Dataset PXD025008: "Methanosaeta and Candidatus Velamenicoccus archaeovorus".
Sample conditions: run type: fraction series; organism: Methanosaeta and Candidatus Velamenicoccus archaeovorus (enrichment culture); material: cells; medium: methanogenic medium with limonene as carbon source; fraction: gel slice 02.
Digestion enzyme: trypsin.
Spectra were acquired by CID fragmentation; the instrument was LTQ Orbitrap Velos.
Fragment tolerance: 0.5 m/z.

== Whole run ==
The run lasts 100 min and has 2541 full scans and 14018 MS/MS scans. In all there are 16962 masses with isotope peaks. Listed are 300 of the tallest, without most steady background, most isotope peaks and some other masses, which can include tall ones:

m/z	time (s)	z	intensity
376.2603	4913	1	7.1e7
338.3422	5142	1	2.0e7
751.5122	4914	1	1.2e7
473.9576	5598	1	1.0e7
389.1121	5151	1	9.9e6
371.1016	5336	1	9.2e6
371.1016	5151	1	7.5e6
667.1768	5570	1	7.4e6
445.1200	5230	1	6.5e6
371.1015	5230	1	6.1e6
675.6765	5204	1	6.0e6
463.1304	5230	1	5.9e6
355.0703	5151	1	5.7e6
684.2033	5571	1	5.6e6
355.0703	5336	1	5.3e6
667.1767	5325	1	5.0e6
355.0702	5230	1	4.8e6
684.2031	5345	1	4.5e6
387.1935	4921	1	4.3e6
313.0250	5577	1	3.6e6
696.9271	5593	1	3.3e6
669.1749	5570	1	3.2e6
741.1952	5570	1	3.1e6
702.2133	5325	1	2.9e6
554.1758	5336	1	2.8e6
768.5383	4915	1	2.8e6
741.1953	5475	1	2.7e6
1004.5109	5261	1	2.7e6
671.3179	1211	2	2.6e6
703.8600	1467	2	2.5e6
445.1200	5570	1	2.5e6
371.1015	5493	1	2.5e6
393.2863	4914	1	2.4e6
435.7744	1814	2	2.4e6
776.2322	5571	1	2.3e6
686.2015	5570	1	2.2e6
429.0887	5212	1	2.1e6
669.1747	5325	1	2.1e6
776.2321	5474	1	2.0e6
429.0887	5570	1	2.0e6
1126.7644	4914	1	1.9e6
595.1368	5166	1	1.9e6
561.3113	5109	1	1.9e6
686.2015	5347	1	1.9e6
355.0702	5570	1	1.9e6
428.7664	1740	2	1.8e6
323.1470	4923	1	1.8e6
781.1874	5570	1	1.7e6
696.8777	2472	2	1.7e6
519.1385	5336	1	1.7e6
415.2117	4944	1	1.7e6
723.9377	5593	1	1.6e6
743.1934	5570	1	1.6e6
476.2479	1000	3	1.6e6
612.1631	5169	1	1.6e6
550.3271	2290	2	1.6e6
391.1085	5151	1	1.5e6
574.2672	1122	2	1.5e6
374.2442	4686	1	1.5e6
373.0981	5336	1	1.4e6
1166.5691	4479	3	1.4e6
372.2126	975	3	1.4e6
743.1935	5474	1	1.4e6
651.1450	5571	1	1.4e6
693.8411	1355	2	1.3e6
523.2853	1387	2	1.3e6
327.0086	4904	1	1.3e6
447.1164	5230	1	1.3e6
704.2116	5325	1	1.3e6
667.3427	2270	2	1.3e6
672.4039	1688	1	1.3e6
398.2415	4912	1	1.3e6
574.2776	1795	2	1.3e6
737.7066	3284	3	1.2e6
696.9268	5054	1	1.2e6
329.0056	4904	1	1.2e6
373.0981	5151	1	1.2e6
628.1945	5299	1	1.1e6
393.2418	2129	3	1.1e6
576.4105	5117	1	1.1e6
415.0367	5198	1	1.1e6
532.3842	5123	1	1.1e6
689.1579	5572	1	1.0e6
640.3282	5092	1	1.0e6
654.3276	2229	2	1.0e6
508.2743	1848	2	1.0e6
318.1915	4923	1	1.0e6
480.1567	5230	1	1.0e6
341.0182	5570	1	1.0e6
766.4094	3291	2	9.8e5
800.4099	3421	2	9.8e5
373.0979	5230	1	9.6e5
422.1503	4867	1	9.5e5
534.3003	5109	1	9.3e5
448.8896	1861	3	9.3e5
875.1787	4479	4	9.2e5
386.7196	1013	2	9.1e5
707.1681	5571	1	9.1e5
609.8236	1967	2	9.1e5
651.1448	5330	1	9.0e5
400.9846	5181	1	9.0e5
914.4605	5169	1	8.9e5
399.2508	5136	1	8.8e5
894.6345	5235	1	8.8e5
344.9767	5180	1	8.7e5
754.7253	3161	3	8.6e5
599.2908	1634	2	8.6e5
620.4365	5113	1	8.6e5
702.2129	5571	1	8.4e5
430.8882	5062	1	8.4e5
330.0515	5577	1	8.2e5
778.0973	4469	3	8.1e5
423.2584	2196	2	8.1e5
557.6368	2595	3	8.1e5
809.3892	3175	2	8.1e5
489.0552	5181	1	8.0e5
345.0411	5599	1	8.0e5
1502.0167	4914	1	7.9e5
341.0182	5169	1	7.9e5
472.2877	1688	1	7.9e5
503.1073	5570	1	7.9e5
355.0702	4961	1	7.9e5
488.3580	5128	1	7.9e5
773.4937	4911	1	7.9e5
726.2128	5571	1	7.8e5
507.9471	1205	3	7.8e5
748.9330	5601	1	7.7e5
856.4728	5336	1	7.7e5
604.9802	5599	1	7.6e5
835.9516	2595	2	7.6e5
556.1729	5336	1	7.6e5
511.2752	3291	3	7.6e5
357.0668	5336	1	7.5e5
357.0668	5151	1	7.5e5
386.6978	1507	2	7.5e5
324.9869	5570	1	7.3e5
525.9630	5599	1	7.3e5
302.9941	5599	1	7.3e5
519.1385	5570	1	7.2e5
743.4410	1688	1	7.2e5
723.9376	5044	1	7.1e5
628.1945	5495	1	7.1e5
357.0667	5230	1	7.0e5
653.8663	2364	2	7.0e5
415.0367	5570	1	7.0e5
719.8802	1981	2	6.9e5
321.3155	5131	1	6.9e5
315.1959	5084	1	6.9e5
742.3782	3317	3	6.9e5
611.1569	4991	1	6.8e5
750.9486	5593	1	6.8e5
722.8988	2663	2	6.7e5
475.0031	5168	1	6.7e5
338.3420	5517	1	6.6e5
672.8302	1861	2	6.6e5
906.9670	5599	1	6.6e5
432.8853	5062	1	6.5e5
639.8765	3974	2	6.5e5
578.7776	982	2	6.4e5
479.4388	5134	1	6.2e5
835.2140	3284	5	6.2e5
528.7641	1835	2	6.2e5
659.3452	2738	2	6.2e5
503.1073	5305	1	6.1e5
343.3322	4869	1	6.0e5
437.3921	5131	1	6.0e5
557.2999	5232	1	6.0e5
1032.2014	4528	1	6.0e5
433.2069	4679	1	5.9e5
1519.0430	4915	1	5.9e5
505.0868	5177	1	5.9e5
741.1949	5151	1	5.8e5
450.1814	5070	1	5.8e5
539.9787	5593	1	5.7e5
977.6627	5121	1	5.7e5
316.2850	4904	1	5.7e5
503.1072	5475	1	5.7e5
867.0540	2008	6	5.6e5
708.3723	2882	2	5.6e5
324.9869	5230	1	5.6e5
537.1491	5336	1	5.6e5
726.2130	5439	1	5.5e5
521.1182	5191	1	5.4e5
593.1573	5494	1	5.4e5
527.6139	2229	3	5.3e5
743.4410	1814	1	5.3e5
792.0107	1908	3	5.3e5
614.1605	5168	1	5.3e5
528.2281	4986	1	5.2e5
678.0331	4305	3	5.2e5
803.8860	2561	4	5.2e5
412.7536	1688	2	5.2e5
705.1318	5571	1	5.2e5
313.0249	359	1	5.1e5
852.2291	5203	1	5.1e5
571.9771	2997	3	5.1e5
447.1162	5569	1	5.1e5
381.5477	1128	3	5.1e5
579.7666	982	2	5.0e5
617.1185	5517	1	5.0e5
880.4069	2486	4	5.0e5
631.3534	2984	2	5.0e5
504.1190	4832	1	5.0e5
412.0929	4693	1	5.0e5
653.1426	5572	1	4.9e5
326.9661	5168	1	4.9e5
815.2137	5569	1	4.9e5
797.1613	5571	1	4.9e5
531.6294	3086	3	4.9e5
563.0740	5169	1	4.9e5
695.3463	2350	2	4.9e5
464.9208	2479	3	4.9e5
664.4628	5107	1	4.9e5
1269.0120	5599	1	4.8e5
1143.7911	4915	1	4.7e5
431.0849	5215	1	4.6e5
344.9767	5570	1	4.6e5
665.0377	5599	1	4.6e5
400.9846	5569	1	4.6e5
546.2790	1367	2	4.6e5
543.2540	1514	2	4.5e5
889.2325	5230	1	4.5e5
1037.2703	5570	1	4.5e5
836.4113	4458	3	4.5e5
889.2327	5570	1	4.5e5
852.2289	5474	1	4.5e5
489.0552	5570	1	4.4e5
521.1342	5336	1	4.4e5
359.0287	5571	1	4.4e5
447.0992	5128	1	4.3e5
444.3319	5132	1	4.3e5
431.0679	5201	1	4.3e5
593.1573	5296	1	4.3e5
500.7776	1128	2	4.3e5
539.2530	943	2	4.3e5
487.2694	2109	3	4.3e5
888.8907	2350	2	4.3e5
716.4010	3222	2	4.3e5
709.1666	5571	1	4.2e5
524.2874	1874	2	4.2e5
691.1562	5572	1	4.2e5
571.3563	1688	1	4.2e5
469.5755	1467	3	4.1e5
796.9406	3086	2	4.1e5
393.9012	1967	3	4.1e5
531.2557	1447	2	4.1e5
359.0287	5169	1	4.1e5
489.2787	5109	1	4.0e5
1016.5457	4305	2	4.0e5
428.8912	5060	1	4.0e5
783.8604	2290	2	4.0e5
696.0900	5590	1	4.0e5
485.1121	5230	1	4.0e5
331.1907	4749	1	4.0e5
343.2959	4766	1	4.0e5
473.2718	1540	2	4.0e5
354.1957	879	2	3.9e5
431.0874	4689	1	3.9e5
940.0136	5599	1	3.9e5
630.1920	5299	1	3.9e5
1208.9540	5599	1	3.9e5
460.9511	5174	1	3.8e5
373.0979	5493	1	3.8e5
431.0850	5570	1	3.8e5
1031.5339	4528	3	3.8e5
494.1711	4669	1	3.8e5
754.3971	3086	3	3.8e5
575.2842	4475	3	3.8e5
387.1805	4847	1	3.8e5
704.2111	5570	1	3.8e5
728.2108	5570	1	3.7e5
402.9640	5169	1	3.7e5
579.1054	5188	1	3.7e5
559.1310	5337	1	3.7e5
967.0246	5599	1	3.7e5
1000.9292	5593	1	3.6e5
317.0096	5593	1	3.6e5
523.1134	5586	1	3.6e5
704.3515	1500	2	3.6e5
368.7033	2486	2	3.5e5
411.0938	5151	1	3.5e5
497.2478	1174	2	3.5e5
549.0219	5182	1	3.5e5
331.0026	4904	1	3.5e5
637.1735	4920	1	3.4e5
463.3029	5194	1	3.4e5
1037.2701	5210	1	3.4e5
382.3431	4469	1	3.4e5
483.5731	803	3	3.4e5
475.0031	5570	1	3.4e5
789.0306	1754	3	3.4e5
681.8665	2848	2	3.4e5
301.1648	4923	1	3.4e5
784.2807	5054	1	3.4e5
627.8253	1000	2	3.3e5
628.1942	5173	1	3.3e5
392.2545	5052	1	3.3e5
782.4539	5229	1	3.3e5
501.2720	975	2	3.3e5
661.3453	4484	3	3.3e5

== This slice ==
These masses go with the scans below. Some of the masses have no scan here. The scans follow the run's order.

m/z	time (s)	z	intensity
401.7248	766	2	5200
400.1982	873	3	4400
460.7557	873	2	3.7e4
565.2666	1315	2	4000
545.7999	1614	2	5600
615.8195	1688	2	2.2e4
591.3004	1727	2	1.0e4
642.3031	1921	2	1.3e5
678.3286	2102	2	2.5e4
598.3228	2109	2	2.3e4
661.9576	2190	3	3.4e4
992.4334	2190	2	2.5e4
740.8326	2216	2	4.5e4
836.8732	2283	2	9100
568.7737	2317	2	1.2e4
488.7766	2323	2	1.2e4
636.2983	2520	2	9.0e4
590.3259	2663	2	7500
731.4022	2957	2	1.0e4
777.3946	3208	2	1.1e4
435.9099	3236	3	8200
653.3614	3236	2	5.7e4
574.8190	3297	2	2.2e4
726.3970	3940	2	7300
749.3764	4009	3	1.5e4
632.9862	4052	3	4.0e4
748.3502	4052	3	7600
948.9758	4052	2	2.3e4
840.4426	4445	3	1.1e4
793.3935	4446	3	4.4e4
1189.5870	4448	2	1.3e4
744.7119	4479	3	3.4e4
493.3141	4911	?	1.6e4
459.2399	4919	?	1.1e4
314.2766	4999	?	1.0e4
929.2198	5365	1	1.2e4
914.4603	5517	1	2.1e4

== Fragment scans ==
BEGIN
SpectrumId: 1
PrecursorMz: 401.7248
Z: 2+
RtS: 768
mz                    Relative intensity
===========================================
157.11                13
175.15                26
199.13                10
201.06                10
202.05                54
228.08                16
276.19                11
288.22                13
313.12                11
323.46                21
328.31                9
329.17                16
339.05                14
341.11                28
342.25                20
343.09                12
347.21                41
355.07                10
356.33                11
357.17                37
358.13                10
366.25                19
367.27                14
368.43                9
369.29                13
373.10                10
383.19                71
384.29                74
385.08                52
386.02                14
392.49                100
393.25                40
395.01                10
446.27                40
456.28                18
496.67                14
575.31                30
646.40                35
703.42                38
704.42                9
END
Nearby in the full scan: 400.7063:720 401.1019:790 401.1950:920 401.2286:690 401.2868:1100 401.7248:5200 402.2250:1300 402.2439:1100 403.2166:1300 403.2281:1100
Peak assignments:
- y1 +R, 175.15
- y2 +T, 276.19
- y3 +A, 347.21
- y4 +V, 446.27
- y5 +E, 575.31
- y5 2+, 288.22
- y6 +A, 646.40
- y7 +G, 703.42
- b2 +VG, 157.11
- b3 +A, 228.08
- b4 +E, 357.17
- b5 +V, 456.28
- y3-H2O or a4, 329.17
- prec-H2O 2+, 392.49
- b4 isotope, 358.13
- y7 isotope, 704.42
Candidates:
1. VGAEVATR: near certain

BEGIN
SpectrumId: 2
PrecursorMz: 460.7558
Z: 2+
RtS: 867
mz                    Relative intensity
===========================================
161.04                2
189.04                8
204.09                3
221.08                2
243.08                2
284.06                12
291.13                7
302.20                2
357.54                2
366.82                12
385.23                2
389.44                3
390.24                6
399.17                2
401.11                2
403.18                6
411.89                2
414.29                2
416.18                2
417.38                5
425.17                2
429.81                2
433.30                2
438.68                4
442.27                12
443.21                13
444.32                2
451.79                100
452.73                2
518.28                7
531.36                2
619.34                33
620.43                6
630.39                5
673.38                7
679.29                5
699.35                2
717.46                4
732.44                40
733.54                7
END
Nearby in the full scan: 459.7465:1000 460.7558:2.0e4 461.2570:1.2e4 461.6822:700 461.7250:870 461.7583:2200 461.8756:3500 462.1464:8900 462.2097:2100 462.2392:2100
Peak assignments:
- y2 +GK, 204.09
- y3 +S, 291.13
- y4 +V, 390.24
- y5 +Q, 518.28
- y6 +T, 619.34
- y7 +I, 732.44
- y7 2+, 366.82
- y8 2+ +T, 417.38
- b2 +ST, 189.04
- b3 +I, 302.20
- b4 +T, 403.18
- b5 +Q, 531.36
- b6 +V, 630.39
- b7 +S, 717.46
- b3-H2O, 284.06
- b4-H2O, 385.23
- b7-H2O, 699.35
- prec-H2O 2+, 451.79
- y6 isotope, 620.43
- y7 isotope, 733.54
Candidates:
1. STITQVSGK: near certain

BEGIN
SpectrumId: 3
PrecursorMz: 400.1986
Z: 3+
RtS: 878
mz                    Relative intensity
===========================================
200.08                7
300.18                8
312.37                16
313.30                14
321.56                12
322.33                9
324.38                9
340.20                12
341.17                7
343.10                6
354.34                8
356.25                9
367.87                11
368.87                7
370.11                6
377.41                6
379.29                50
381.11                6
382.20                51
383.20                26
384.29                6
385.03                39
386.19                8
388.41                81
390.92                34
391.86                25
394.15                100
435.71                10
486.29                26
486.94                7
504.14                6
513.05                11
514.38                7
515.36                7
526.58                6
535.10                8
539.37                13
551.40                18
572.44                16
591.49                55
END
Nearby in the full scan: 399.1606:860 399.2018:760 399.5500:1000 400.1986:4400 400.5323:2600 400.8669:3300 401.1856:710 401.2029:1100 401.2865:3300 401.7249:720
Peak assignments:
- y2 +HR, 312.37
- y4 +SD, 514.38
- y5 2+ +Q, 321.56
- y6 2+ +D, 379.29
- y8 2+ +TI, 486.29
- b9 2+, 513.05
- a2, 200.08
- prec-H2O 3+, 394.15
Candidates:
1. QVTIDQSDHR: near certain

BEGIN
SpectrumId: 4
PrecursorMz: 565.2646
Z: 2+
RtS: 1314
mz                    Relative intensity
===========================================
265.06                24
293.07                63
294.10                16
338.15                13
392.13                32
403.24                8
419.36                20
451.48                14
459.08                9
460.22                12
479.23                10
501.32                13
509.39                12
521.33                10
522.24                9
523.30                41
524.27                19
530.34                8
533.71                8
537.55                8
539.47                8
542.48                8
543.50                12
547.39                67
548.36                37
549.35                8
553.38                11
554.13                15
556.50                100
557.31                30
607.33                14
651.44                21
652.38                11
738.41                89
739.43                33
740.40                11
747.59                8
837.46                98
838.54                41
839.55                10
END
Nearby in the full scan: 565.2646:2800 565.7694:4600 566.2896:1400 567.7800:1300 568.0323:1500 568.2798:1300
Peak assignments:
- y2 +YR, 338.15
- y4 +GQ, 523.30
- y5 +Q, 651.44
- y6 +S, 738.41
- y7 +V, 837.46
- y7 2+, 419.36
- b2 +YE, 293.07
- b3 +V, 392.13
- b4 +S, 479.23
- b5 +Q, 607.33
- a2, 265.06
- prec-H2O 2+, 556.50
- y4 isotope, 524.27
- y5 isotope, 652.38
- y6 isotope, 739.43
- y7 isotope, 838.54
Candidates:
1. YEVSQGQYR: near certain

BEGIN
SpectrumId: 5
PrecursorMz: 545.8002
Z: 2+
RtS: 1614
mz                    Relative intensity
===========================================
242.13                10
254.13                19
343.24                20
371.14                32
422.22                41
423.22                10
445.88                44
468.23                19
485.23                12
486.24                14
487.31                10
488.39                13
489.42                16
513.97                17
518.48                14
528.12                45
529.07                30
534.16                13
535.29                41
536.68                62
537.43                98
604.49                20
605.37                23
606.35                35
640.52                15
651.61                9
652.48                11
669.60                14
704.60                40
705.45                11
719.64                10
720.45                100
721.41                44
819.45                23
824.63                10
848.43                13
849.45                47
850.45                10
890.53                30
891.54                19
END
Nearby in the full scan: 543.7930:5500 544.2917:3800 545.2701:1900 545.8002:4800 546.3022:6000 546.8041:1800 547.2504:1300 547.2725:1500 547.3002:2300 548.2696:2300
Peak assignments:
- y3 +M[Oxidation]QK, 422.22
- y4 +I, 535.29
- y5 +A, 606.35
- y6 +N, 720.45
- y7 +V, 819.45
- y8 +A, 890.53
- y8 2+, 445.88
- y9 2+ +S, 489.42
- b4, 371.14
- b5 +N, 485.23
- b3-H2O, 254.13
- b5-NH3, 468.23
- a4, 343.24
- prec-H2O 2+, 536.68
- y3 isotope, 423.22
- y6 isotope, 721.41
- y8 isotope, 891.54
Candidates:
1. LSAVNAIM[Oxidation]QK: near certain

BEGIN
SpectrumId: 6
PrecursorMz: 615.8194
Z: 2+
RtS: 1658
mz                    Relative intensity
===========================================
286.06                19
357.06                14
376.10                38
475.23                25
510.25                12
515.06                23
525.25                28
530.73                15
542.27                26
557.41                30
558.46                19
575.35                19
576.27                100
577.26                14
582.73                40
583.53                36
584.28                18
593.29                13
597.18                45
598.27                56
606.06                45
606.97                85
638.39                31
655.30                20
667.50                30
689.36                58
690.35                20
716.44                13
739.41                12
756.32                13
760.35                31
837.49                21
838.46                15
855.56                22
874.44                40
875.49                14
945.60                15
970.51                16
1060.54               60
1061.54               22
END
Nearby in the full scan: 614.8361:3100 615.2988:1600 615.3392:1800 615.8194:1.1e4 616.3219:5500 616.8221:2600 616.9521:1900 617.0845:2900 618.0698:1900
Peak assignments:
- y3 +N[Deamidated]NK, 376.10
- y4 +V, 475.23
- y5 +T, 576.27
- y6 +I, 689.36
- y7 +A, 760.35
- y8 +N, 874.44
- y9 +A, 945.60
- y10 +D, 1060.54
- y10 2+, 530.73
- b3 +AVD, 286.06
- b4 +A, 357.06
- b6 +NA, 542.27
- b7 +I, 655.30
- b8 +T, 756.32
- b9 +V, 855.56
- b10 +N[Deamidated], 970.51
- b6-NH3, 525.25
- b8-NH3, 739.41
- b9-H2O, 837.49
- prec-H2O 2+, 606.97
- y5 isotope, 577.26
- y6 isotope, 690.35
- b9-H2O isotope, 838.46
- y8 isotope, 875.49
- y10 isotope, 1061.54
Candidates:
1. AVDANAITVN[Deamidated]NK: very likely
2. AVDANAITVNN[Deamidated]K: long shot

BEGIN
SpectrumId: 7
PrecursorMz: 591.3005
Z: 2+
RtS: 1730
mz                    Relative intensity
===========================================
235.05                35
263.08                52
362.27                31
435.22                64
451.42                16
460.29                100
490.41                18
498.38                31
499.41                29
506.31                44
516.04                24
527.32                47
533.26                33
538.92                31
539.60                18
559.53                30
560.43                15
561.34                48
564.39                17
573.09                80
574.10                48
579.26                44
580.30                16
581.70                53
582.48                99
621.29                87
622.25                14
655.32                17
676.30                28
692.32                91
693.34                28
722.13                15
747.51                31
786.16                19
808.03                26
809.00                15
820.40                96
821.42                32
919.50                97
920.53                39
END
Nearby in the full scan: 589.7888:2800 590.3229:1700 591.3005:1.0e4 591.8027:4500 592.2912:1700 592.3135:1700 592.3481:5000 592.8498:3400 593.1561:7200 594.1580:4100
Peak assignments:
- y3 +PYR, 435.22
- y4 +A, 506.31
- y5 +D, 621.29
- y6 +A, 692.32
- y7 +Q, 820.40
- y8 +V, 919.50
- y8 2+, 460.29
- b2 +VY, 263.08
- b3 +V, 362.27
- b4 +Q, 490.41
- b5 +A, 561.34
- b6 +D, 676.30
- b7 +A, 747.51
- y8-H2O 2+, 451.42
- a2, 235.05
- prec-H2O 2+, 582.48
- y5 isotope, 622.25
- y6 isotope, 693.34
- y7 isotope, 821.42
- y8 isotope, 920.53
Candidates:
1. VYVQADAPYR: near certain

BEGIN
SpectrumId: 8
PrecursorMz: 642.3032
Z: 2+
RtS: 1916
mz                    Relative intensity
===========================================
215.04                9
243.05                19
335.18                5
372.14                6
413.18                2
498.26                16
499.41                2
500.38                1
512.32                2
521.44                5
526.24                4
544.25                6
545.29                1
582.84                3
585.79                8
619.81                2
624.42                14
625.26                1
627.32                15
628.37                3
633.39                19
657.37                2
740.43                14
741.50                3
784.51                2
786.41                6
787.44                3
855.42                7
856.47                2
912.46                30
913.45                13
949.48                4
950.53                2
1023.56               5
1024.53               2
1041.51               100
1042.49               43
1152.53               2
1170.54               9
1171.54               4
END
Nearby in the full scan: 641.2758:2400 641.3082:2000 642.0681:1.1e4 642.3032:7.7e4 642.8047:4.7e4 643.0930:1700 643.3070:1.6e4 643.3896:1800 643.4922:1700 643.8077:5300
Peak assignments:
- y3 +STK, 335.18
- y4 +Y, 498.26
- y5 +E, 627.32
- y6 +L, 740.43
- y7 +D, 855.42
- y8 +G, 912.46
- y9 +E, 1041.51
- y9 2+, 521.44
- y10 +E, 1170.54
- y10 2+, 585.79
- b2 +IE, 243.05
- b3 +E, 372.14
- b5 +GD, 544.25
- b6 +L, 657.37
- b7 +E, 786.41
- b8 +Y, 949.48
- y9-H2O, 1023.56
- y10-H2O, 1152.53
- b5-H2O, 526.24
- a2, 215.04
- prec-H2O 2+, 633.39
- y4 isotope, 499.41
- b5 isotope, 545.29
- y5 isotope, 628.37
- y6 isotope, 741.50
- b7 isotope, 787.44
- y7 isotope, 856.47
- y8 isotope, 913.45
- b8 isotope, 950.53
- y9 isotope, 1042.49
- y10 isotope, 1171.54
Candidates:
1. IEEGDLEYSTK: near certain

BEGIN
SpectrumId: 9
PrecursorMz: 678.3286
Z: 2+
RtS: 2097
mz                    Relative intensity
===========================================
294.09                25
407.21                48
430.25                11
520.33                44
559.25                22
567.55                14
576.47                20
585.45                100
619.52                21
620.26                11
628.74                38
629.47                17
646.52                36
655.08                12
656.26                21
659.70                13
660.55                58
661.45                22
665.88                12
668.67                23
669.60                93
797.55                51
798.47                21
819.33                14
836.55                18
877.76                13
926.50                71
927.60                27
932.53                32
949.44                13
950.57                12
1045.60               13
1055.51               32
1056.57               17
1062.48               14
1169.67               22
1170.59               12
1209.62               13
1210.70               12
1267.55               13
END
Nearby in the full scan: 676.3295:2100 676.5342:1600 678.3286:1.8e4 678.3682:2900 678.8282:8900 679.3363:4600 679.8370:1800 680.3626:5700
Peak assignments:
- y2 +M[Oxidation]K, 294.09
- y3 +L, 407.21
- y4 +L, 520.33
- y6 +NY, 797.55
- y7 +E, 926.50
- y8 +E, 1055.51
- y9 +N, 1169.67
- y9 2+, 585.45
- y10 2+ +S, 628.74
- b4, 430.25
- b5 +E, 559.25
- b8 +NYL, 949.44
- b9 +L, 1062.48
- b10 +M[Oxidation], 1209.62
- y9-H2O 2+, 576.47
- b6-NH3, 656.26
- b7-NH3, 819.33
- prec-H2O 2+, 669.60
- y6 isotope, 798.47
- y7 isotope, 927.60
- y8 isotope, 1056.57
- y9 isotope, 1170.59
- b10 isotope, 1210.70
Candidates:
1. VSNEENYLLM[Oxidation]K: near certain

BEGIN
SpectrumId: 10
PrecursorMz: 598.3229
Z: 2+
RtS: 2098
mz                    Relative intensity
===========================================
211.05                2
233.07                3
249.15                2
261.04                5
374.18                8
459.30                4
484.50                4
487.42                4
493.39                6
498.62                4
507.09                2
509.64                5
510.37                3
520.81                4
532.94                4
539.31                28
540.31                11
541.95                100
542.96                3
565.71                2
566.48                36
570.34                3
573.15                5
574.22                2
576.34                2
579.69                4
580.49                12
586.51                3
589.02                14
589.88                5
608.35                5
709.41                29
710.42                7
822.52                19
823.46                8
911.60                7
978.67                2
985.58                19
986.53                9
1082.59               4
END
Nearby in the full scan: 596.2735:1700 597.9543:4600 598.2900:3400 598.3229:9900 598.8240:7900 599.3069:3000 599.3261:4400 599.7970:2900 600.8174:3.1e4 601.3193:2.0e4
Peak assignments:
- y6, 608.35
- y7 +T, 709.41
- y8 +I, 822.52
- y9 +Y, 985.58
- y9 2+, 493.39
- y10 +P, 1082.59
- y10 2+, 541.95
- b2 +IP, 211.05
- b3 +Y, 374.18
- b4 +I, 487.42
- b9, 978.67
- b5-H2O, 570.34
- a4, 459.30
- prec-H2O 2+, 589.02
- y7 isotope, 710.42
- y8 isotope, 823.46
- y9 isotope, 986.53
Candidates:
1. IPYITTM[Oxidation]AAAK: near certain

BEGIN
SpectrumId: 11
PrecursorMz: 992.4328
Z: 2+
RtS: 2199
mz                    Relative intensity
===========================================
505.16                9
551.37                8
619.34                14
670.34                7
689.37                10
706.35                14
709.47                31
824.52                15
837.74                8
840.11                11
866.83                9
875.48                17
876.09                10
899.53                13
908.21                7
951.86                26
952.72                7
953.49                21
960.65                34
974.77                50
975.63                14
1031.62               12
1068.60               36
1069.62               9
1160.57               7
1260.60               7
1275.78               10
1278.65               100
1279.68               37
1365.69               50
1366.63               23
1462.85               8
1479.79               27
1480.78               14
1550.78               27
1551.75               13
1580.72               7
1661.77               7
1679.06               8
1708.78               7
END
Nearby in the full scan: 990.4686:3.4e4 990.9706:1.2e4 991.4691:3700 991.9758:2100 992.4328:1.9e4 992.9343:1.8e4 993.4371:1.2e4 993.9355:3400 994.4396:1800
Peak assignments:
- y4, 551.37
- y6 +GT, 709.47
- y7 +D, 824.52
- y8 +E, 953.49
- y9 +D, 1068.60
- y11 +PL, 1278.65
- y12 +S, 1365.69
- y13 +N, 1479.79
- y14 +A, 1550.78
- y15 2+ +Q, 840.11
- y16 2+ +A, 875.48
- b5, 505.16
- b6 +N, 619.34
- b7 +S, 706.35
- b10 +PLD, 1031.62
- b11 +E, 1160.57
- b12 +D, 1275.78
- b15 +GTF, 1580.72
- b16 +Q, 1708.78
- y11-H2O, 1260.60
- y13-NH3, 1462.85
- y15-NH3, 1661.77
- b7-NH3, 689.37
- b9-NH3, 899.53
- y9 isotope, 1069.62
- y11 isotope, 1279.68
- y12 isotope, 1366.63
- y13 isotope, 1480.78
- y14 isotope, 1551.75
Candidates:
1. SM[Oxidation]AQANSPLDEDGTFQEK: near certain

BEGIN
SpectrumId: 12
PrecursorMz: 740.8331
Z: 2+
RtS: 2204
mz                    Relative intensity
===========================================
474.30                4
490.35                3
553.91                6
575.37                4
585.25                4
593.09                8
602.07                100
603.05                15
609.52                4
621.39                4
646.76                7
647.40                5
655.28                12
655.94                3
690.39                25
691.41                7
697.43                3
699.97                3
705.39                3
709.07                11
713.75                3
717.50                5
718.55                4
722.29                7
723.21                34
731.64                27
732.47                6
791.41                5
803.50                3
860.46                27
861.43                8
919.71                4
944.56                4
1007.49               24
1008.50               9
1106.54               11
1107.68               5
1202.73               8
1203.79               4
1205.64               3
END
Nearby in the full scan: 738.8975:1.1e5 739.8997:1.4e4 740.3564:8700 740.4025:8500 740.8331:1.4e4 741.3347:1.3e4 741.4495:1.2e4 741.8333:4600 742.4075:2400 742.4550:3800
Peak assignments:
- y5, 575.37
- y6 +D, 690.39
- y7 +I, 803.50
- y8 +G, 860.46
- y9 +M[Oxidation], 1007.49
- y10 +V, 1106.54
- y10 2+, 553.91
- y13 2+ +TGE, 697.43
- b5, 474.30
- b6 +M[Oxidation], 621.39
- b8 +GI, 791.41
- prec-H2O 2+, 731.64
- y6 isotope, 691.41
- y8 isotope, 861.43
- y9 isotope, 1008.50
- y10 isotope, 1107.68
Candidates:
1. STGEVM[Oxidation]GIDDDLGR: near certain

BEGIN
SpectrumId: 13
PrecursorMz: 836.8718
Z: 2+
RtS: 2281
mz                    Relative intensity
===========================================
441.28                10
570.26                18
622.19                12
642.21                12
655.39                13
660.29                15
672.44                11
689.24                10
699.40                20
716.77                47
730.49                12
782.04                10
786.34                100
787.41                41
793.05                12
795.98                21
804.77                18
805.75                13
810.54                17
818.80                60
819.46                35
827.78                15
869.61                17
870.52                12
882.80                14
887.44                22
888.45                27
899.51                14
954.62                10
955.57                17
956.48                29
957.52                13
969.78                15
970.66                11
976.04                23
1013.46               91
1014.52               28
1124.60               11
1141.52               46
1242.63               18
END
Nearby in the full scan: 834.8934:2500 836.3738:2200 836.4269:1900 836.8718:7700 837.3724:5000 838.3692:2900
Peak assignments:
- y3 +FM[Oxidation]K, 441.28
- y4 +E, 570.26
- y5 +E, 699.40
- y6 +S, 786.34
- y7 +I, 899.51
- y8 +G, 956.48
- y9 +G, 1013.46
- y10 +Q, 1141.52
- y11 +T, 1242.63
- y12 2+ +T, 672.44
- b6, 660.29
- b9 +GGI, 887.44
- b6-H2O, 642.21
- prec-H2O 2+, 827.78
- y6 isotope, 787.41
- y8 isotope, 957.52
- y9 isotope, 1014.52
Candidates:
1. VDDTTQGGISEEFM[Oxidation]K: near certain

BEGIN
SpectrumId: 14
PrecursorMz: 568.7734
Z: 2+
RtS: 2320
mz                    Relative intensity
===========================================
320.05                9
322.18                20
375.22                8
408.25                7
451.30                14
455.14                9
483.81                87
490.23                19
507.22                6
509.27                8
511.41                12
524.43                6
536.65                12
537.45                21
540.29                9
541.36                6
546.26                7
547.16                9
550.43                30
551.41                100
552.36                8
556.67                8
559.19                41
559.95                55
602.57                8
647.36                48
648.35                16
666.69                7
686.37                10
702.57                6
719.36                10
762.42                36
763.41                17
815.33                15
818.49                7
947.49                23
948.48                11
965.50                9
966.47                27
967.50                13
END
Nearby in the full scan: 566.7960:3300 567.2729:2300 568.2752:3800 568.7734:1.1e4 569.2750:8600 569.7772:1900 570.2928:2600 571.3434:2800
Peak assignments:
- y2 +FR, 322.18
- y3 +E, 451.30
- y4 +V, 550.43
- y5 +P, 647.36
- y6 +D, 762.42
- y7 2+ +M[Oxidation], 455.14
- y8 +G, 966.47
- y8 2+, 483.81
- y9 2+ +I, 540.29
- b4, 375.22
- b5 +D, 490.23
- b7 +PV, 686.37
- b8 +E, 815.33
- prec-H2O 2+, 559.95
- y5 isotope, 648.35
- y6 isotope, 763.41
- y8 isotope, 967.50
Candidates:
1. GIGM[Oxidation]DPVEFR: near certain

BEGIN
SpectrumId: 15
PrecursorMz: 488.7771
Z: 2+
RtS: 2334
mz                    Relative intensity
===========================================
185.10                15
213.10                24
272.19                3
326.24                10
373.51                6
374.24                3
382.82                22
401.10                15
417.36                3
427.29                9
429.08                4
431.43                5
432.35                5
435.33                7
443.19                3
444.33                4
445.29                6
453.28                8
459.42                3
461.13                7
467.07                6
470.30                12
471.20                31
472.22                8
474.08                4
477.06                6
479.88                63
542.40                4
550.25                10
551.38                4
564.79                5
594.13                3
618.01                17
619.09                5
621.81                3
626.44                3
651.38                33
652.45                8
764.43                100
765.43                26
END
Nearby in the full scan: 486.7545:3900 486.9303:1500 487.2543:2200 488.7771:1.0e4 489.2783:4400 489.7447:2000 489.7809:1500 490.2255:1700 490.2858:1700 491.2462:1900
Peak assignments:
- y2 +PR, 272.19
- y3 +Y, 435.33
- y4 +D, 550.25
- y5 +T, 651.38
- y6 +L, 764.43
- y6 2+, 382.82
- y7 2+ +V, 432.35
- b2 +LV, 213.10
- b3 +L, 326.24
- b4 +T, 427.29
- b5 +D, 542.40
- a2, 185.10
- prec-H2O 2+, 479.88
- y4 isotope, 551.38
- y5 isotope, 652.45
- y6 isotope, 765.43
Candidates:
1. LVLTDYPR: near certain

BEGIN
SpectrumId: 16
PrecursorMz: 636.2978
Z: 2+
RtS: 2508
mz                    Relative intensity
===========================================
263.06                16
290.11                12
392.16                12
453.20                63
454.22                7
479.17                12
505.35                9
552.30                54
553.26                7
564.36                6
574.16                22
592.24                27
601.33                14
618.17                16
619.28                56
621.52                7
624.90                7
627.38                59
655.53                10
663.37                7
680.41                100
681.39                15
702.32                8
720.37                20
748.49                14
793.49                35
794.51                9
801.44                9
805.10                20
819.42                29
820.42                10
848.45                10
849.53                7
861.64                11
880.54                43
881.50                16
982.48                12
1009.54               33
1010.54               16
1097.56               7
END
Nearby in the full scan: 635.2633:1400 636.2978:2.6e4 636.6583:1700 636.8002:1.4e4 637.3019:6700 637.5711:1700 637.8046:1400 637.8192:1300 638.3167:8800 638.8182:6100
Peak assignments:
- y2 +DR, 290.11
- y3 +Y, 453.20
- y4 +V, 552.30
- y5 +Q, 680.41
- y6 +L, 793.49
- y7 +S, 880.54
- y8 +E, 1009.54
- y8 2+, 505.35
- b2 +FD, 263.06
- b3 +E, 392.16
- b4 +S, 479.17
- b5 +L, 592.24
- b6 +Q, 720.37
- b7 +V, 819.42
- b8 +Y, 982.48
- b9 +D, 1097.56
- y5-NH3, 663.37
- b6-H2O, 702.32
- b7-H2O, 801.44
- a5, 564.36
- prec-H2O 2+, 627.38
- y3 isotope, 454.22
- y4 isotope, 553.26
- y5 isotope, 681.39
- y6 isotope, 794.51
- b7 isotope, 820.42
- y7 isotope, 881.50
- y8 isotope, 1010.54
Candidates:
1. FDESLQVYDR: near certain

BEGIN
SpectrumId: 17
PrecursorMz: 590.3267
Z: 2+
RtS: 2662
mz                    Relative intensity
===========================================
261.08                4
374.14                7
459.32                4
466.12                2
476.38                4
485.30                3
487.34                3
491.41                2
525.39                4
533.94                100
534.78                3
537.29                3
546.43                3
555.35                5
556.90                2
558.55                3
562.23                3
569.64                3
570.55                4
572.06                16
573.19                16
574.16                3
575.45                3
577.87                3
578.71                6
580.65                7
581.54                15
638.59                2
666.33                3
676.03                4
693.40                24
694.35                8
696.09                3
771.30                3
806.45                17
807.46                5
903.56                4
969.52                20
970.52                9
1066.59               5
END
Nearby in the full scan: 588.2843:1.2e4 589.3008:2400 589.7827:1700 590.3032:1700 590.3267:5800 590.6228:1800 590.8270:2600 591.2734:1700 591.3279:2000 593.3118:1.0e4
Compared with scan 10, the neutral mass is about 15.99 Da lighter. Recurring here: that scan's b3 and b4. Shifted by that mass, divided by the ion's charge: that scan's y7 to 693.40, y8 to 806.45, y9 to 969.52, y9 2+ to 485.30, y10 to 1066.59.
Peak assignments:
- y5, 491.41
- y7 +TT, 693.40
- y8 +I, 806.45
- y9 +Y, 969.52
- y9 2+, 485.30
- y10 +P, 1066.59
- y10 2+, 533.94
- b3 +IPY, 374.14
- b4 +I, 487.34
- a4, 459.32
- prec-H2O 2+, 581.54
- y7 isotope, 694.35
- y8 isotope, 807.46
- y9 isotope, 970.52
Candidates:
1. IPYITTMAAAK: near certain

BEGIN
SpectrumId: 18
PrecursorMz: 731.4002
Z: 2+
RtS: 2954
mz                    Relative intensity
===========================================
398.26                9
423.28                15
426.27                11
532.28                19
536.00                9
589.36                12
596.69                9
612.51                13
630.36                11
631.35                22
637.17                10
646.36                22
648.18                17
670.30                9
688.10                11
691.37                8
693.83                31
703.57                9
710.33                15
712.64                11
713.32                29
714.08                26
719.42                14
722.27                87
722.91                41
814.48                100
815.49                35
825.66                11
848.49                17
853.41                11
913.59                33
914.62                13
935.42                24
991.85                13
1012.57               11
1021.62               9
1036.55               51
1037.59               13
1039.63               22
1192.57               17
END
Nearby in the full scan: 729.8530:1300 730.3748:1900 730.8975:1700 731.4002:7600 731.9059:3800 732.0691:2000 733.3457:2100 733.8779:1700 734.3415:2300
Peak assignments:
- y3 +FEK, 423.28
- y7, 848.49
- y8 +S, 935.42
- y9 +T, 1036.55
- y11 +GV, 1192.57
- y12 2+ +V, 646.36
- b5, 426.27
- b11, 1039.63
- b8-H2O, 710.33
- b11-H2O, 1021.62
- a5, 398.26
- prec-H2O 2+, 722.27
- y9 isotope, 1037.59
Candidates:
1. GIVGVTSNPTIFEK: near certain

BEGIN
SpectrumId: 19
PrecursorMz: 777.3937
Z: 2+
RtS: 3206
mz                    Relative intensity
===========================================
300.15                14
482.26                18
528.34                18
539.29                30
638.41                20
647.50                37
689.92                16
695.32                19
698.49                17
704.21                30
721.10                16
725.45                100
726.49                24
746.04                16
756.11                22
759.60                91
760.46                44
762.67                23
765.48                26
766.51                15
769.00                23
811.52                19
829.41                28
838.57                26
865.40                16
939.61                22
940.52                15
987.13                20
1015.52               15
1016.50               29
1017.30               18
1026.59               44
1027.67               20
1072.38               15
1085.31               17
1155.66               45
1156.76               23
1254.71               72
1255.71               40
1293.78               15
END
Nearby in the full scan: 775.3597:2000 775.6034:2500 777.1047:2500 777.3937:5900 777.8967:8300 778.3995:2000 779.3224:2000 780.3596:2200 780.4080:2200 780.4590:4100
Peak assignments:
- y4, 482.26
- y5 +G, 539.29
- y7 +GE, 725.45
- y8 +L, 838.57
- y9 +T, 939.61
- y10 +S, 1026.59
- y11 +E, 1155.66
- y12 +V, 1254.71
- y13 2+ +W, 721.10
- b2 +IW, 300.15
- b4 +VE, 528.34
- b7 +STL, 829.41
- b9 +GE, 1015.52
- b6-H2O, 698.49
- b7-H2O, 811.52
- y7 isotope, 726.49
- y9 isotope, 940.52
- y10 isotope, 1027.67
- y11 isotope, 1156.76
- y12 isotope, 1255.71
Candidates:
1. IWVESTLGEGSTFK: near certain

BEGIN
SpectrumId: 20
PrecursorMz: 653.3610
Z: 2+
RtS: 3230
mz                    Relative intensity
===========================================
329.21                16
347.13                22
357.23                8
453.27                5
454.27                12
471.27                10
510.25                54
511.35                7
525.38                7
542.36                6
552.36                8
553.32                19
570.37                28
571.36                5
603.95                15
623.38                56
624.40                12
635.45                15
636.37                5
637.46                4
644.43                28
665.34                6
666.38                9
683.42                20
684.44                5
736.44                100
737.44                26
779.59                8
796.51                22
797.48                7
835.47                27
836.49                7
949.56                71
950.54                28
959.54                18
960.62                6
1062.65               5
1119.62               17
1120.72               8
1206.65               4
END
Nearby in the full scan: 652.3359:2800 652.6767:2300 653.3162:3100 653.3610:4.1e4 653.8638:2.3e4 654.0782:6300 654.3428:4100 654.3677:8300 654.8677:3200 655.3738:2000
Peak assignments:
- y3 +GDR, 347.13
- y4 +Y, 510.25
- y5 +L, 623.38
- y6 +I, 736.44
- y7 +V, 835.47
- y8 +N, 949.56
- y9 +I, 1062.65
- y10 +G, 1119.62
- y11 +S, 1206.65
- y11 2+, 603.95
- b4, 357.23
- b5 +N, 471.27
- b6 +V, 570.37
- b7 +I, 683.42
- b8 +L, 796.51
- b9 +Y, 959.54
- b5-H2O, 453.27
- b5-NH3, 454.27
- b6-H2O, 552.36
- b6-NH3, 553.32
- b7-H2O, 665.34
- b7-NH3, 666.38
- b8-NH3, 779.59
- a6, 542.36
- a4 or y3-H2O, 329.21
- prec-H2O 2+, 644.43
- y4 isotope, 511.35
- b6 isotope, 571.36
- y5 isotope, 624.40
- b7 isotope, 684.44
- y6 isotope, 737.44
- b8 isotope, 797.48
- y7 isotope, 836.49
- y8 isotope, 950.54
- b9 isotope, 960.62
- y10 isotope, 1120.72
Candidates:
1. VSGINVILYGDR: near certain

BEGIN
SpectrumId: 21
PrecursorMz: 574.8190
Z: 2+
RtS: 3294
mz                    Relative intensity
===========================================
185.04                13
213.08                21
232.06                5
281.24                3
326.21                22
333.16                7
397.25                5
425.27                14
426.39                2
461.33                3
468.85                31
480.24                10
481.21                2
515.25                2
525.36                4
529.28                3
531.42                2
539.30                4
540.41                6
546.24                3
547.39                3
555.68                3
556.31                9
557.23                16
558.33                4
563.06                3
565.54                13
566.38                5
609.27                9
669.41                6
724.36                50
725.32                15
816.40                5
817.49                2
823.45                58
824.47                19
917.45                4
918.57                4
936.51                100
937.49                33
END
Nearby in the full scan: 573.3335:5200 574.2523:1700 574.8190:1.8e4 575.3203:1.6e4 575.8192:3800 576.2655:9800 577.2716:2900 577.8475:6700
Peak assignments:
- y2 +GR, 232.06
- y3 +T, 333.16
- y4 +F, 480.24
- y5 +E, 609.27
- y6 +D, 724.36
- y7 +V, 823.45
- y8 +I, 936.51
- y8 2+, 468.85
- y9 2+ +I, 525.36
- b2 +VI, 213.08
- b3 +I, 326.21
- b4 +V, 425.27
- b5 +D, 540.41
- b6 +E, 669.41
- b7 +F, 816.40
- b8 +T, 917.45
- a2, 185.04
- a4, 397.25
- prec-H2O 2+, 565.54
- b4 isotope, 426.39
- y4 isotope, 481.21
- y6 isotope, 725.32
- b7 isotope, 817.49
- y7 isotope, 824.47
- y8 isotope, 937.49
Candidates:
1. VIIVDEFTGR: near certain

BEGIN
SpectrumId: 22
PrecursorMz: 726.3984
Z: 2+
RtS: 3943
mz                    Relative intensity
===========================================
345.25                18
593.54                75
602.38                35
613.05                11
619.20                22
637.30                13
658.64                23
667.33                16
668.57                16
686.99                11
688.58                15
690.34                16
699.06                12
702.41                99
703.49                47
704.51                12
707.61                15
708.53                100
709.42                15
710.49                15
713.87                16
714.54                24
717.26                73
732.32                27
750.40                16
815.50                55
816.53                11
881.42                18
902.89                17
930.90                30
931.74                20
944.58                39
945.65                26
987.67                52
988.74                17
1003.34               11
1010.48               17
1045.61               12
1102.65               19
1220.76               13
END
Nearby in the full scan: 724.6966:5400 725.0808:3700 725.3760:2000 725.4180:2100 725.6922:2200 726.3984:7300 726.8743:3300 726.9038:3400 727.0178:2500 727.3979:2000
Peak assignments:
- y3 +IGR, 345.25
- y6 +PLF, 702.41
- y7 +L, 815.50
- y8 +E, 944.58
- y9 +T, 1045.61
- y10 +G, 1102.65
- y11 2+ +T, 602.38
- b6, 637.30
- b7 +L, 750.40
- b11, 1220.76
- y11-H2O 2+, 593.54
- b6-H2O, 619.20
- b7-H2O, 732.32
- prec-H2O 2+, 717.26
- y6 isotope, 703.49
- y7 isotope, 816.53
- y8 isotope, 945.65
Candidates:
1. FTTGTELPLFIGR: near certain

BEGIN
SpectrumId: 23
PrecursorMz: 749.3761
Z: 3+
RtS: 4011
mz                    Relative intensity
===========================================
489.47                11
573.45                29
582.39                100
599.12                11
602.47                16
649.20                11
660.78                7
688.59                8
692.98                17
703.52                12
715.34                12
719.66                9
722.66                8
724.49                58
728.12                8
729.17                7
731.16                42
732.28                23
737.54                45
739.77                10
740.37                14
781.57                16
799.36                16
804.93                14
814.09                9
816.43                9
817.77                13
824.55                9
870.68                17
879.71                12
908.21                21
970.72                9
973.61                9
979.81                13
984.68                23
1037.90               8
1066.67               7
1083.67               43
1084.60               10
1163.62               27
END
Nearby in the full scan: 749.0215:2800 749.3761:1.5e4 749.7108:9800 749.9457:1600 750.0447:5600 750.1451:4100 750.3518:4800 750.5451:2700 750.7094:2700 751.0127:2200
Peak assignments:
- y4, 489.47
- y5 +L, 602.47
- y6 +T, 703.52
- y10, 1163.62
- y10 2+, 582.39
- y13 2+ +ANV, 724.49
- y15 2+ +TV, 824.55
- b7, 799.36
- b9 +AN, 984.68
- b10 +V, 1083.67
- b16 2+, 879.71
- b18 2+ +TV, 979.81
- b7-H2O, 781.57
- b15-H2O 2+, 814.09
- b18-H2O 2+, 970.72
- b8 or b16-H2O 2+, 870.68
- b10 isotope, 1084.60
Candidates:
1. DPSLWTVANVPM[Oxidation]DTTLTVNR: near certain

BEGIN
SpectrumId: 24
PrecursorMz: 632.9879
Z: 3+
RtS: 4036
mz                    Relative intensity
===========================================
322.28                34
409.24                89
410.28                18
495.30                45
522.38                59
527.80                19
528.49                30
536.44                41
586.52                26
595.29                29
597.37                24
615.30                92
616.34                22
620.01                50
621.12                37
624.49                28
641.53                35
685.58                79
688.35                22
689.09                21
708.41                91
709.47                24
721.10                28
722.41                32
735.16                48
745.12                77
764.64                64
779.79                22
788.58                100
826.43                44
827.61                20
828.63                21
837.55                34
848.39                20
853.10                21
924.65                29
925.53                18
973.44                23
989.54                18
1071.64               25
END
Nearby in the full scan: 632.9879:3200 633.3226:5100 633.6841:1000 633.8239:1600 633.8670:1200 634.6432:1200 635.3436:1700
Peak assignments:
- y2 +FR, 322.28
- y3 +S, 409.24
- y4 +L, 522.38
- y6 +AD, 708.41
- y7 +E, 837.55
- y8 +S, 924.65
- y9 +F, 1071.64
- y9 2+, 536.44
- y12 2+ +LGQ, 685.58
- y13 2+ +A, 721.10
- y14 2+ +S, 764.64
- y15 2+ +Q, 828.63
- b6, 528.49
- b7 +L, 641.53
- b9 +GQ, 826.43
- b10 +F, 973.44
- b12 2+ +SE, 595.29
- b14 2+ +AD, 688.35
- b15 2+ +L, 745.12
- b16 2+ +S, 788.58
- b7-NH3, 624.49
- b12-H2O 2+, 586.52
- b17-H2O 2+, 853.10
- y3 isotope, 410.28
- y6 isotope, 709.47
- b9 isotope, 827.61
- y8 isotope, 925.53
Candidates:
1. GLAQSALGQFSEADLSFR: near certain

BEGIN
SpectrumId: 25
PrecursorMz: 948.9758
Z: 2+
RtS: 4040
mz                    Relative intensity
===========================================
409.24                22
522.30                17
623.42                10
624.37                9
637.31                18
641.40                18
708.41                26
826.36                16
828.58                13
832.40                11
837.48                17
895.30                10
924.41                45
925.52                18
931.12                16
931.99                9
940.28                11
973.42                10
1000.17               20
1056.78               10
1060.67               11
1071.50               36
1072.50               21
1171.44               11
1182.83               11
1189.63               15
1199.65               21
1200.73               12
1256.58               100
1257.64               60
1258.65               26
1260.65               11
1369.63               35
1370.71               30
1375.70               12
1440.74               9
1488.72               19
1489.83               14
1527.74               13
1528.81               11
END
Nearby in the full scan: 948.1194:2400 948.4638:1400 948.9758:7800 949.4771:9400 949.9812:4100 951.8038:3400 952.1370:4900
The same neutral mass as scan 24, at another charge and at about the same time. Recurring here: scan 24's b10, y3, y4, y6, y7, y8, y9 and y15 2+.
Peak assignments:
- y3 +SFR, 409.24
- y4 +L, 522.30
- y5 +D, 637.31
- y6 +A, 708.41
- y7 +E, 837.48
- y8 +S, 924.41
- y9 +F, 1071.50
- y10 +Q, 1199.65
- y11 +G, 1256.58
- y12 +L, 1369.63
- y13 +A, 1440.74
- y14 +S, 1527.74
- y15 2+ +Q, 828.58
- b7, 641.40
- b9 +GQ, 826.36
- b10 +F, 973.42
- b11 +S, 1060.67
- b12 +E, 1189.63
- b13 +A, 1260.65
- b14 +D, 1375.70
- b15 +L, 1488.72
- b7-H2O, 623.42
- prec-H2O 2+, 940.28
- y8 isotope, 925.52
- y9 isotope, 1072.50
- y10 isotope, 1200.73
- y11 isotope, 1257.64
- y12 isotope, 1370.71
- b15 isotope, 1489.83
- y14 isotope, 1528.81
Candidates:
1. GLAQSALGQFSEADLSFR: near certain

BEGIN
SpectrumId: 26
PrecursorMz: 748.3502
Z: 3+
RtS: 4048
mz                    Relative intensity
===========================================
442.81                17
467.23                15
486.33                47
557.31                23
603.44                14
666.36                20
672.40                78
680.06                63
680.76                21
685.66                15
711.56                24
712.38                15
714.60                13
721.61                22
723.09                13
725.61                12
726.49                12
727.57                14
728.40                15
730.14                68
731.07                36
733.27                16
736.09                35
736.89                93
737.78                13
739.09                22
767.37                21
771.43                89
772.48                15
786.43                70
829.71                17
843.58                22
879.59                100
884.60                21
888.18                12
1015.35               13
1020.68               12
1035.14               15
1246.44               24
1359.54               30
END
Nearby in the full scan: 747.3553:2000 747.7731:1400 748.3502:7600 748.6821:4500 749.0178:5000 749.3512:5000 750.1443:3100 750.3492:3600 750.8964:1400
Peak assignments:
- y4, 486.33
- y5 +A, 557.31
- y6 +D, 672.40
- y7 +V, 771.43
- y8 +L, 884.60
- y8 2+, 442.81
- y14 2+, 767.37
- b4, 467.23
- b11, 1246.44
- b12 +I, 1359.54
- b12 2+, 680.06
- b13 2+ +L, 736.89
- b14 2+ +V, 786.43
- b16 2+ +DA, 879.59
- b19 2+ +PLT, 1035.14
- y7 isotope, 772.48
Candidates:
1. FGDM[Oxidation]PFDM[Oxidation]GSEILVDAPLTR: very likely

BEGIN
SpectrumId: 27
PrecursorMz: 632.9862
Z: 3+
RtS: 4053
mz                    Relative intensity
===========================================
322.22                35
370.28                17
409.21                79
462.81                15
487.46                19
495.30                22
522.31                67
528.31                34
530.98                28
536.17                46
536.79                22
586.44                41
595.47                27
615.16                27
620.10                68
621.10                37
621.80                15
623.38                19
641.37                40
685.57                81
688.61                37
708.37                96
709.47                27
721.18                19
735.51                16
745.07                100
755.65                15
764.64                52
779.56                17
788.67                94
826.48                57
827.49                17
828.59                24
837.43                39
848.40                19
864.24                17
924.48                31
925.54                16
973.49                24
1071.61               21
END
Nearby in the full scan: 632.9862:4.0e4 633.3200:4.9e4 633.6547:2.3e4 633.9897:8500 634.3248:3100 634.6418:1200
The same neutral mass as scan 25, at another charge and at about the same time. Recurring here: scan 25's b10, y3, y4, y6, y7, y8, y9 and y15 2+.
Peak assignments:
- y2 +FR, 322.22
- y3 +S, 409.21
- y4 +L, 522.31
- y6 +AD, 708.37
- y7 +E, 837.43
- y8 +S, 924.48
- y8 2+, 462.81
- y9 +F, 1071.61
- y9 2+, 536.17
- y12 2+ +LGQ, 685.57
- y13 2+ +A, 721.18
- y14 2+ +S, 764.64
- y15 2+ +Q, 828.59
- y16 2+ +A, 864.24
- b4, 370.28
- b6 +SA, 528.31
- b7 +L, 641.37
- b9 +GQ, 826.48
- b10 +F, 973.49
- b10 2+, 487.46
- b11 2+ +S, 530.98
- b12 2+ +E, 595.47
- b14 2+ +AD, 688.61
- b15 2+ +L, 745.07
- b16 2+ +S, 788.67
- b7-H2O, 623.38
- b12-H2O 2+, 586.44
- b13-H2O 2+, 621.80
- b16-H2O 2+, 779.56
- y6 isotope, 709.47
- b9 isotope, 827.49
- y8 isotope, 925.54
Candidates:
1. GLAQSALGQFSEADLSFR: near certain

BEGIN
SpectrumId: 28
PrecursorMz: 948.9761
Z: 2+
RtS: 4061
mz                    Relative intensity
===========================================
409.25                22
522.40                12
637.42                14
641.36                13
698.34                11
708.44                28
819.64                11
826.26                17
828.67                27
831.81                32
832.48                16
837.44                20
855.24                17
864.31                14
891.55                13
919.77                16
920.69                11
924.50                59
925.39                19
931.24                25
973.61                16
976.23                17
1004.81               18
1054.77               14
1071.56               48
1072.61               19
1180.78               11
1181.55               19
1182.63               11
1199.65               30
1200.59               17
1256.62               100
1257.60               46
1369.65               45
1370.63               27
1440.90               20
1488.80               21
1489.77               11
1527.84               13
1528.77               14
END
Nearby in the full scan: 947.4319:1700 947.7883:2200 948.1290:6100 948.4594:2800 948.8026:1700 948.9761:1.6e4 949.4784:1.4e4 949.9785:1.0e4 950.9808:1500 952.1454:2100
Same precursor as scan 25 and at about the same time. The peaks in common include scan 25's y8, y9, y10, y11, y12, y13, y14 and y15 2+.
Peak assignments:
- y3 +SFR, 409.25
- y4 +L, 522.40
- y5 +D, 637.42
- y6 +A, 708.44
- y7 +E, 837.44
- y8 +S, 924.50
- y9 +F, 1071.56
- y10 +Q, 1199.65
- y11 +G, 1256.62
- y12 +L, 1369.65
- y13 +A, 1440.90
- y14 +S, 1527.84
- y15 2+ +Q, 828.67
- y16 2+ +A, 864.31
- b7, 641.36
- b8 +G, 698.34
- b10 +QF, 973.61
- b15, 1488.80
- y10-H2O, 1181.55
- y8 isotope, 925.39
- y9 isotope, 1072.61
- y10 isotope, 1200.59
- y11 isotope, 1257.60
- y12 isotope, 1370.63
- b15 isotope, 1489.77
- y14 isotope, 1528.77
Candidates:
1. GLAQSALGQFSEADLSFR: near certain

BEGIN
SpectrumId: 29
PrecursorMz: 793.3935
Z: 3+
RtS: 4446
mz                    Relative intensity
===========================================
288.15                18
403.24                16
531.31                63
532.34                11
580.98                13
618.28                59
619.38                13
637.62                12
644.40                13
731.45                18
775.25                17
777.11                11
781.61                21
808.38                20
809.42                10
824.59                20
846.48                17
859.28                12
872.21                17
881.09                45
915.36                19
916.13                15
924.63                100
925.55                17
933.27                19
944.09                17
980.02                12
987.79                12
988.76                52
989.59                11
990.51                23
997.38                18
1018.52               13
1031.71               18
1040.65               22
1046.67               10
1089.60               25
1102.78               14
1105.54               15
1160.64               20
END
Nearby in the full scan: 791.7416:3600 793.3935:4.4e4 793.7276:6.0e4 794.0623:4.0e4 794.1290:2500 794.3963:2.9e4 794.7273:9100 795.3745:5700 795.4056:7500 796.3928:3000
Peak assignments:
- y2 +LR, 288.15
- y3 +D, 403.24
- y5 +GA, 531.31
- y6 +S, 618.28
- y7 +L, 731.45
- y8 +D, 846.48
- y10 +GS, 990.51
- y11 +D, 1105.54
- y18 2+, 933.27
- y20 2+ +GA, 997.38
- y21 2+ +S, 1040.65
- b8, 808.38
- b10 +PL, 1018.52
- b11 +A, 1089.60
- b12 +A, 1160.64
- b12 2+, 580.98
- b13 2+ +L, 637.62
- b17 2+, 824.59
- b18 2+ +L, 881.09
- b19 2+ +S, 924.63
- b21 2+ +GA, 988.76
- b23 2+ +DL, 1102.78
- y16-H2O 2+, 777.11
- y21-H2O 2+, 1031.71
- b7-NH3, 644.40
- b20-H2O 2+, 944.09
- y5 isotope, 532.34
- y6 isotope, 619.38
- b8 isotope, 809.42
Candidates:
1. ANLSGAFM[Oxidation]PLAALDGSDLSGADLR: near certain

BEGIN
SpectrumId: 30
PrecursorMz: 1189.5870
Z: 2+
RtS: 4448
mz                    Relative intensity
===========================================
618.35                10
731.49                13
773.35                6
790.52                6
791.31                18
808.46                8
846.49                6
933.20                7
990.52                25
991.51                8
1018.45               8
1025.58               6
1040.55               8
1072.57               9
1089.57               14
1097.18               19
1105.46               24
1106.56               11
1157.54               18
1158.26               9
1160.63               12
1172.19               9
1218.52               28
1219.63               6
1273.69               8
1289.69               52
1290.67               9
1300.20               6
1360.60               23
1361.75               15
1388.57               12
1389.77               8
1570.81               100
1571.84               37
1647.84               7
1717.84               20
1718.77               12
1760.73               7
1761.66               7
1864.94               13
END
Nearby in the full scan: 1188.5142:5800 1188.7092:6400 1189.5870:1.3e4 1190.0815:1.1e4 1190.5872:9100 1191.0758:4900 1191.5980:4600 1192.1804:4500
Same neutral mass as scan 29, in a different charge state and at about the same time. Shared peaks include scan 29's b12, y6, y7, y8, y10, y11, y18 2+ and y21 2+.
Peak assignments:
- y6, 618.35
- y7 +L, 731.49
- y8 +D, 846.49
- y10 +GS, 990.52
- y11 +D, 1105.46
- y12 +L, 1218.52
- y13 +A, 1289.69
- y14 +A, 1360.60
- y16 +PL, 1570.81
- y17 +M[Oxidation], 1717.84
- y18 +F, 1864.94
- y18 2+, 933.20
- y21 2+ +SGA, 1040.55
- y22 2+ +L, 1097.18
- b8, 808.46
- b10 +PL, 1018.45
- b11 +A, 1089.57
- b12 +A, 1160.63
- b13 +L, 1273.69
- b14 +D, 1388.57
- b17 +GSD, 1647.84
- b18 +L, 1760.73
- b8-H2O, 790.52
- b8-NH3, 791.31
- b11-NH3, 1072.57
- y10 isotope, 991.51
- y11 isotope, 1106.56
- y12 isotope, 1219.63
- y13 isotope, 1290.67
- y14 isotope, 1361.75
- b14 isotope, 1389.77
- y16 isotope, 1571.84
- y17 isotope, 1718.77
- b18 isotope, 1761.66
Candidates:
1. ANLSGAFM[Oxidation]PLAALDGSDLSGADLR: near certain

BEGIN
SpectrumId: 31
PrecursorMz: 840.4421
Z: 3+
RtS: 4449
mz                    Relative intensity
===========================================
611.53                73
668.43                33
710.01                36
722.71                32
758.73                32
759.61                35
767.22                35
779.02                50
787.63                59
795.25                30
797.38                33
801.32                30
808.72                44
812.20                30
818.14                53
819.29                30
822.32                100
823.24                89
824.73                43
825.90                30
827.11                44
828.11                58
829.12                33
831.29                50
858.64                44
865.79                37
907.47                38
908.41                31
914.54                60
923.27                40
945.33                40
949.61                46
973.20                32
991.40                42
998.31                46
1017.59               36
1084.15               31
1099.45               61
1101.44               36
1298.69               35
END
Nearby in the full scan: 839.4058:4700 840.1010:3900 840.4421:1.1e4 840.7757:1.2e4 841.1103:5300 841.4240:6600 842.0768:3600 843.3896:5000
Peak assignments: nothing assigned
Candidates: unidentified

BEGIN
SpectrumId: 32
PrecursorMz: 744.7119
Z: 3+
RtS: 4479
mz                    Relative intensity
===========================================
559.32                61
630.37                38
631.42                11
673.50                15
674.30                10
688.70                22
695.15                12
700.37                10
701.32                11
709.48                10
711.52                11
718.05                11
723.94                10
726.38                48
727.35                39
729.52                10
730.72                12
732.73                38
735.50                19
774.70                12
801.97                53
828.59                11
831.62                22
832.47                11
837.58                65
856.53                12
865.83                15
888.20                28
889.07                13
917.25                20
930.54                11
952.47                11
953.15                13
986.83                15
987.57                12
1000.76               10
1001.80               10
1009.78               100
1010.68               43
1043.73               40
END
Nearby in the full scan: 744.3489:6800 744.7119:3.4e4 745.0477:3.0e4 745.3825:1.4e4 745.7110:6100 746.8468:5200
Peak assignments:
- y5, 559.32
- y6 +A, 630.37
- b9, 917.25
- b16 2+, 801.97
- b17 2+ +A, 837.58
- b18 2+ +G, 865.83
- b19 2+ +E, 930.54
- b21 2+ +LL, 1043.73
- b17-H2O 2+, 828.59
- y6 isotope, 631.42
Candidates:
1. TQDDEVGDGTTTAVVIAGELLK: toss-up

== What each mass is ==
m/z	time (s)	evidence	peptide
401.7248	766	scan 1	VGAEVATR
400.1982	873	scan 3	QVTIDQSDHR
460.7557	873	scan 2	STITQVSGK
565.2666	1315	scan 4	YEVSQGQYR
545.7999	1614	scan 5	LSAVNAIM[Oxidation]QK
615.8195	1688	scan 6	AVDANAITVN[Deamidated]NK (site uncertain)
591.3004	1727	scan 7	VYVQADAPYR
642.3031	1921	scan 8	IEEGDLEYSTK
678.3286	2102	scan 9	VSNEENYLLM[Oxidation]K
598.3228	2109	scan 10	IPYITTM[Oxidation]AAAK
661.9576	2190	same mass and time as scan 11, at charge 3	SM[Oxidation]AQANSPLDEDGTFQEK
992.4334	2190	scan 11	SM[Oxidation]AQANSPLDEDGTFQEK
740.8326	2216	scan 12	STGEVM[Oxidation]GIDDDLGR
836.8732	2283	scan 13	VDDTTQGGISEEFM[Oxidation]K
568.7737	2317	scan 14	GIGM[Oxidation]DPVEFR
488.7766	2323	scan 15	LVLTDYPR
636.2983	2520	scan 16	FDESLQVYDR
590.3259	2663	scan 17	IPYITTMAAAK
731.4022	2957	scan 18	GIVGVTSNPTIFEK
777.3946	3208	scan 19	IWVESTLGEGSTFK
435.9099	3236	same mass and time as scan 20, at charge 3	VSGINVILYGDR
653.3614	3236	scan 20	VSGINVILYGDR
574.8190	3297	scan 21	VIIVDEFTGR
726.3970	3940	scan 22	FTTGTELPLFIGR
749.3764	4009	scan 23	DPSLWTVANVPM[Oxidation]DTTLTVNR
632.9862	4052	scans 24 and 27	GLAQSALGQFSEADLSFR
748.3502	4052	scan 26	FGDM[Oxidation]PFDM[Oxidation]GSEILVDAPLTR
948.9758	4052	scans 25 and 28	GLAQSALGQFSEADLSFR
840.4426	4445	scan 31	not assigned
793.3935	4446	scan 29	ANLSGAFM[Oxidation]PLAALDGSDLSGADLR
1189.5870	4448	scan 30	ANLSGAFM[Oxidation]PLAALDGSDLSGADLR
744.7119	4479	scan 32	TQDDEVGDGTTTAVVIAGELLK (uncertain)
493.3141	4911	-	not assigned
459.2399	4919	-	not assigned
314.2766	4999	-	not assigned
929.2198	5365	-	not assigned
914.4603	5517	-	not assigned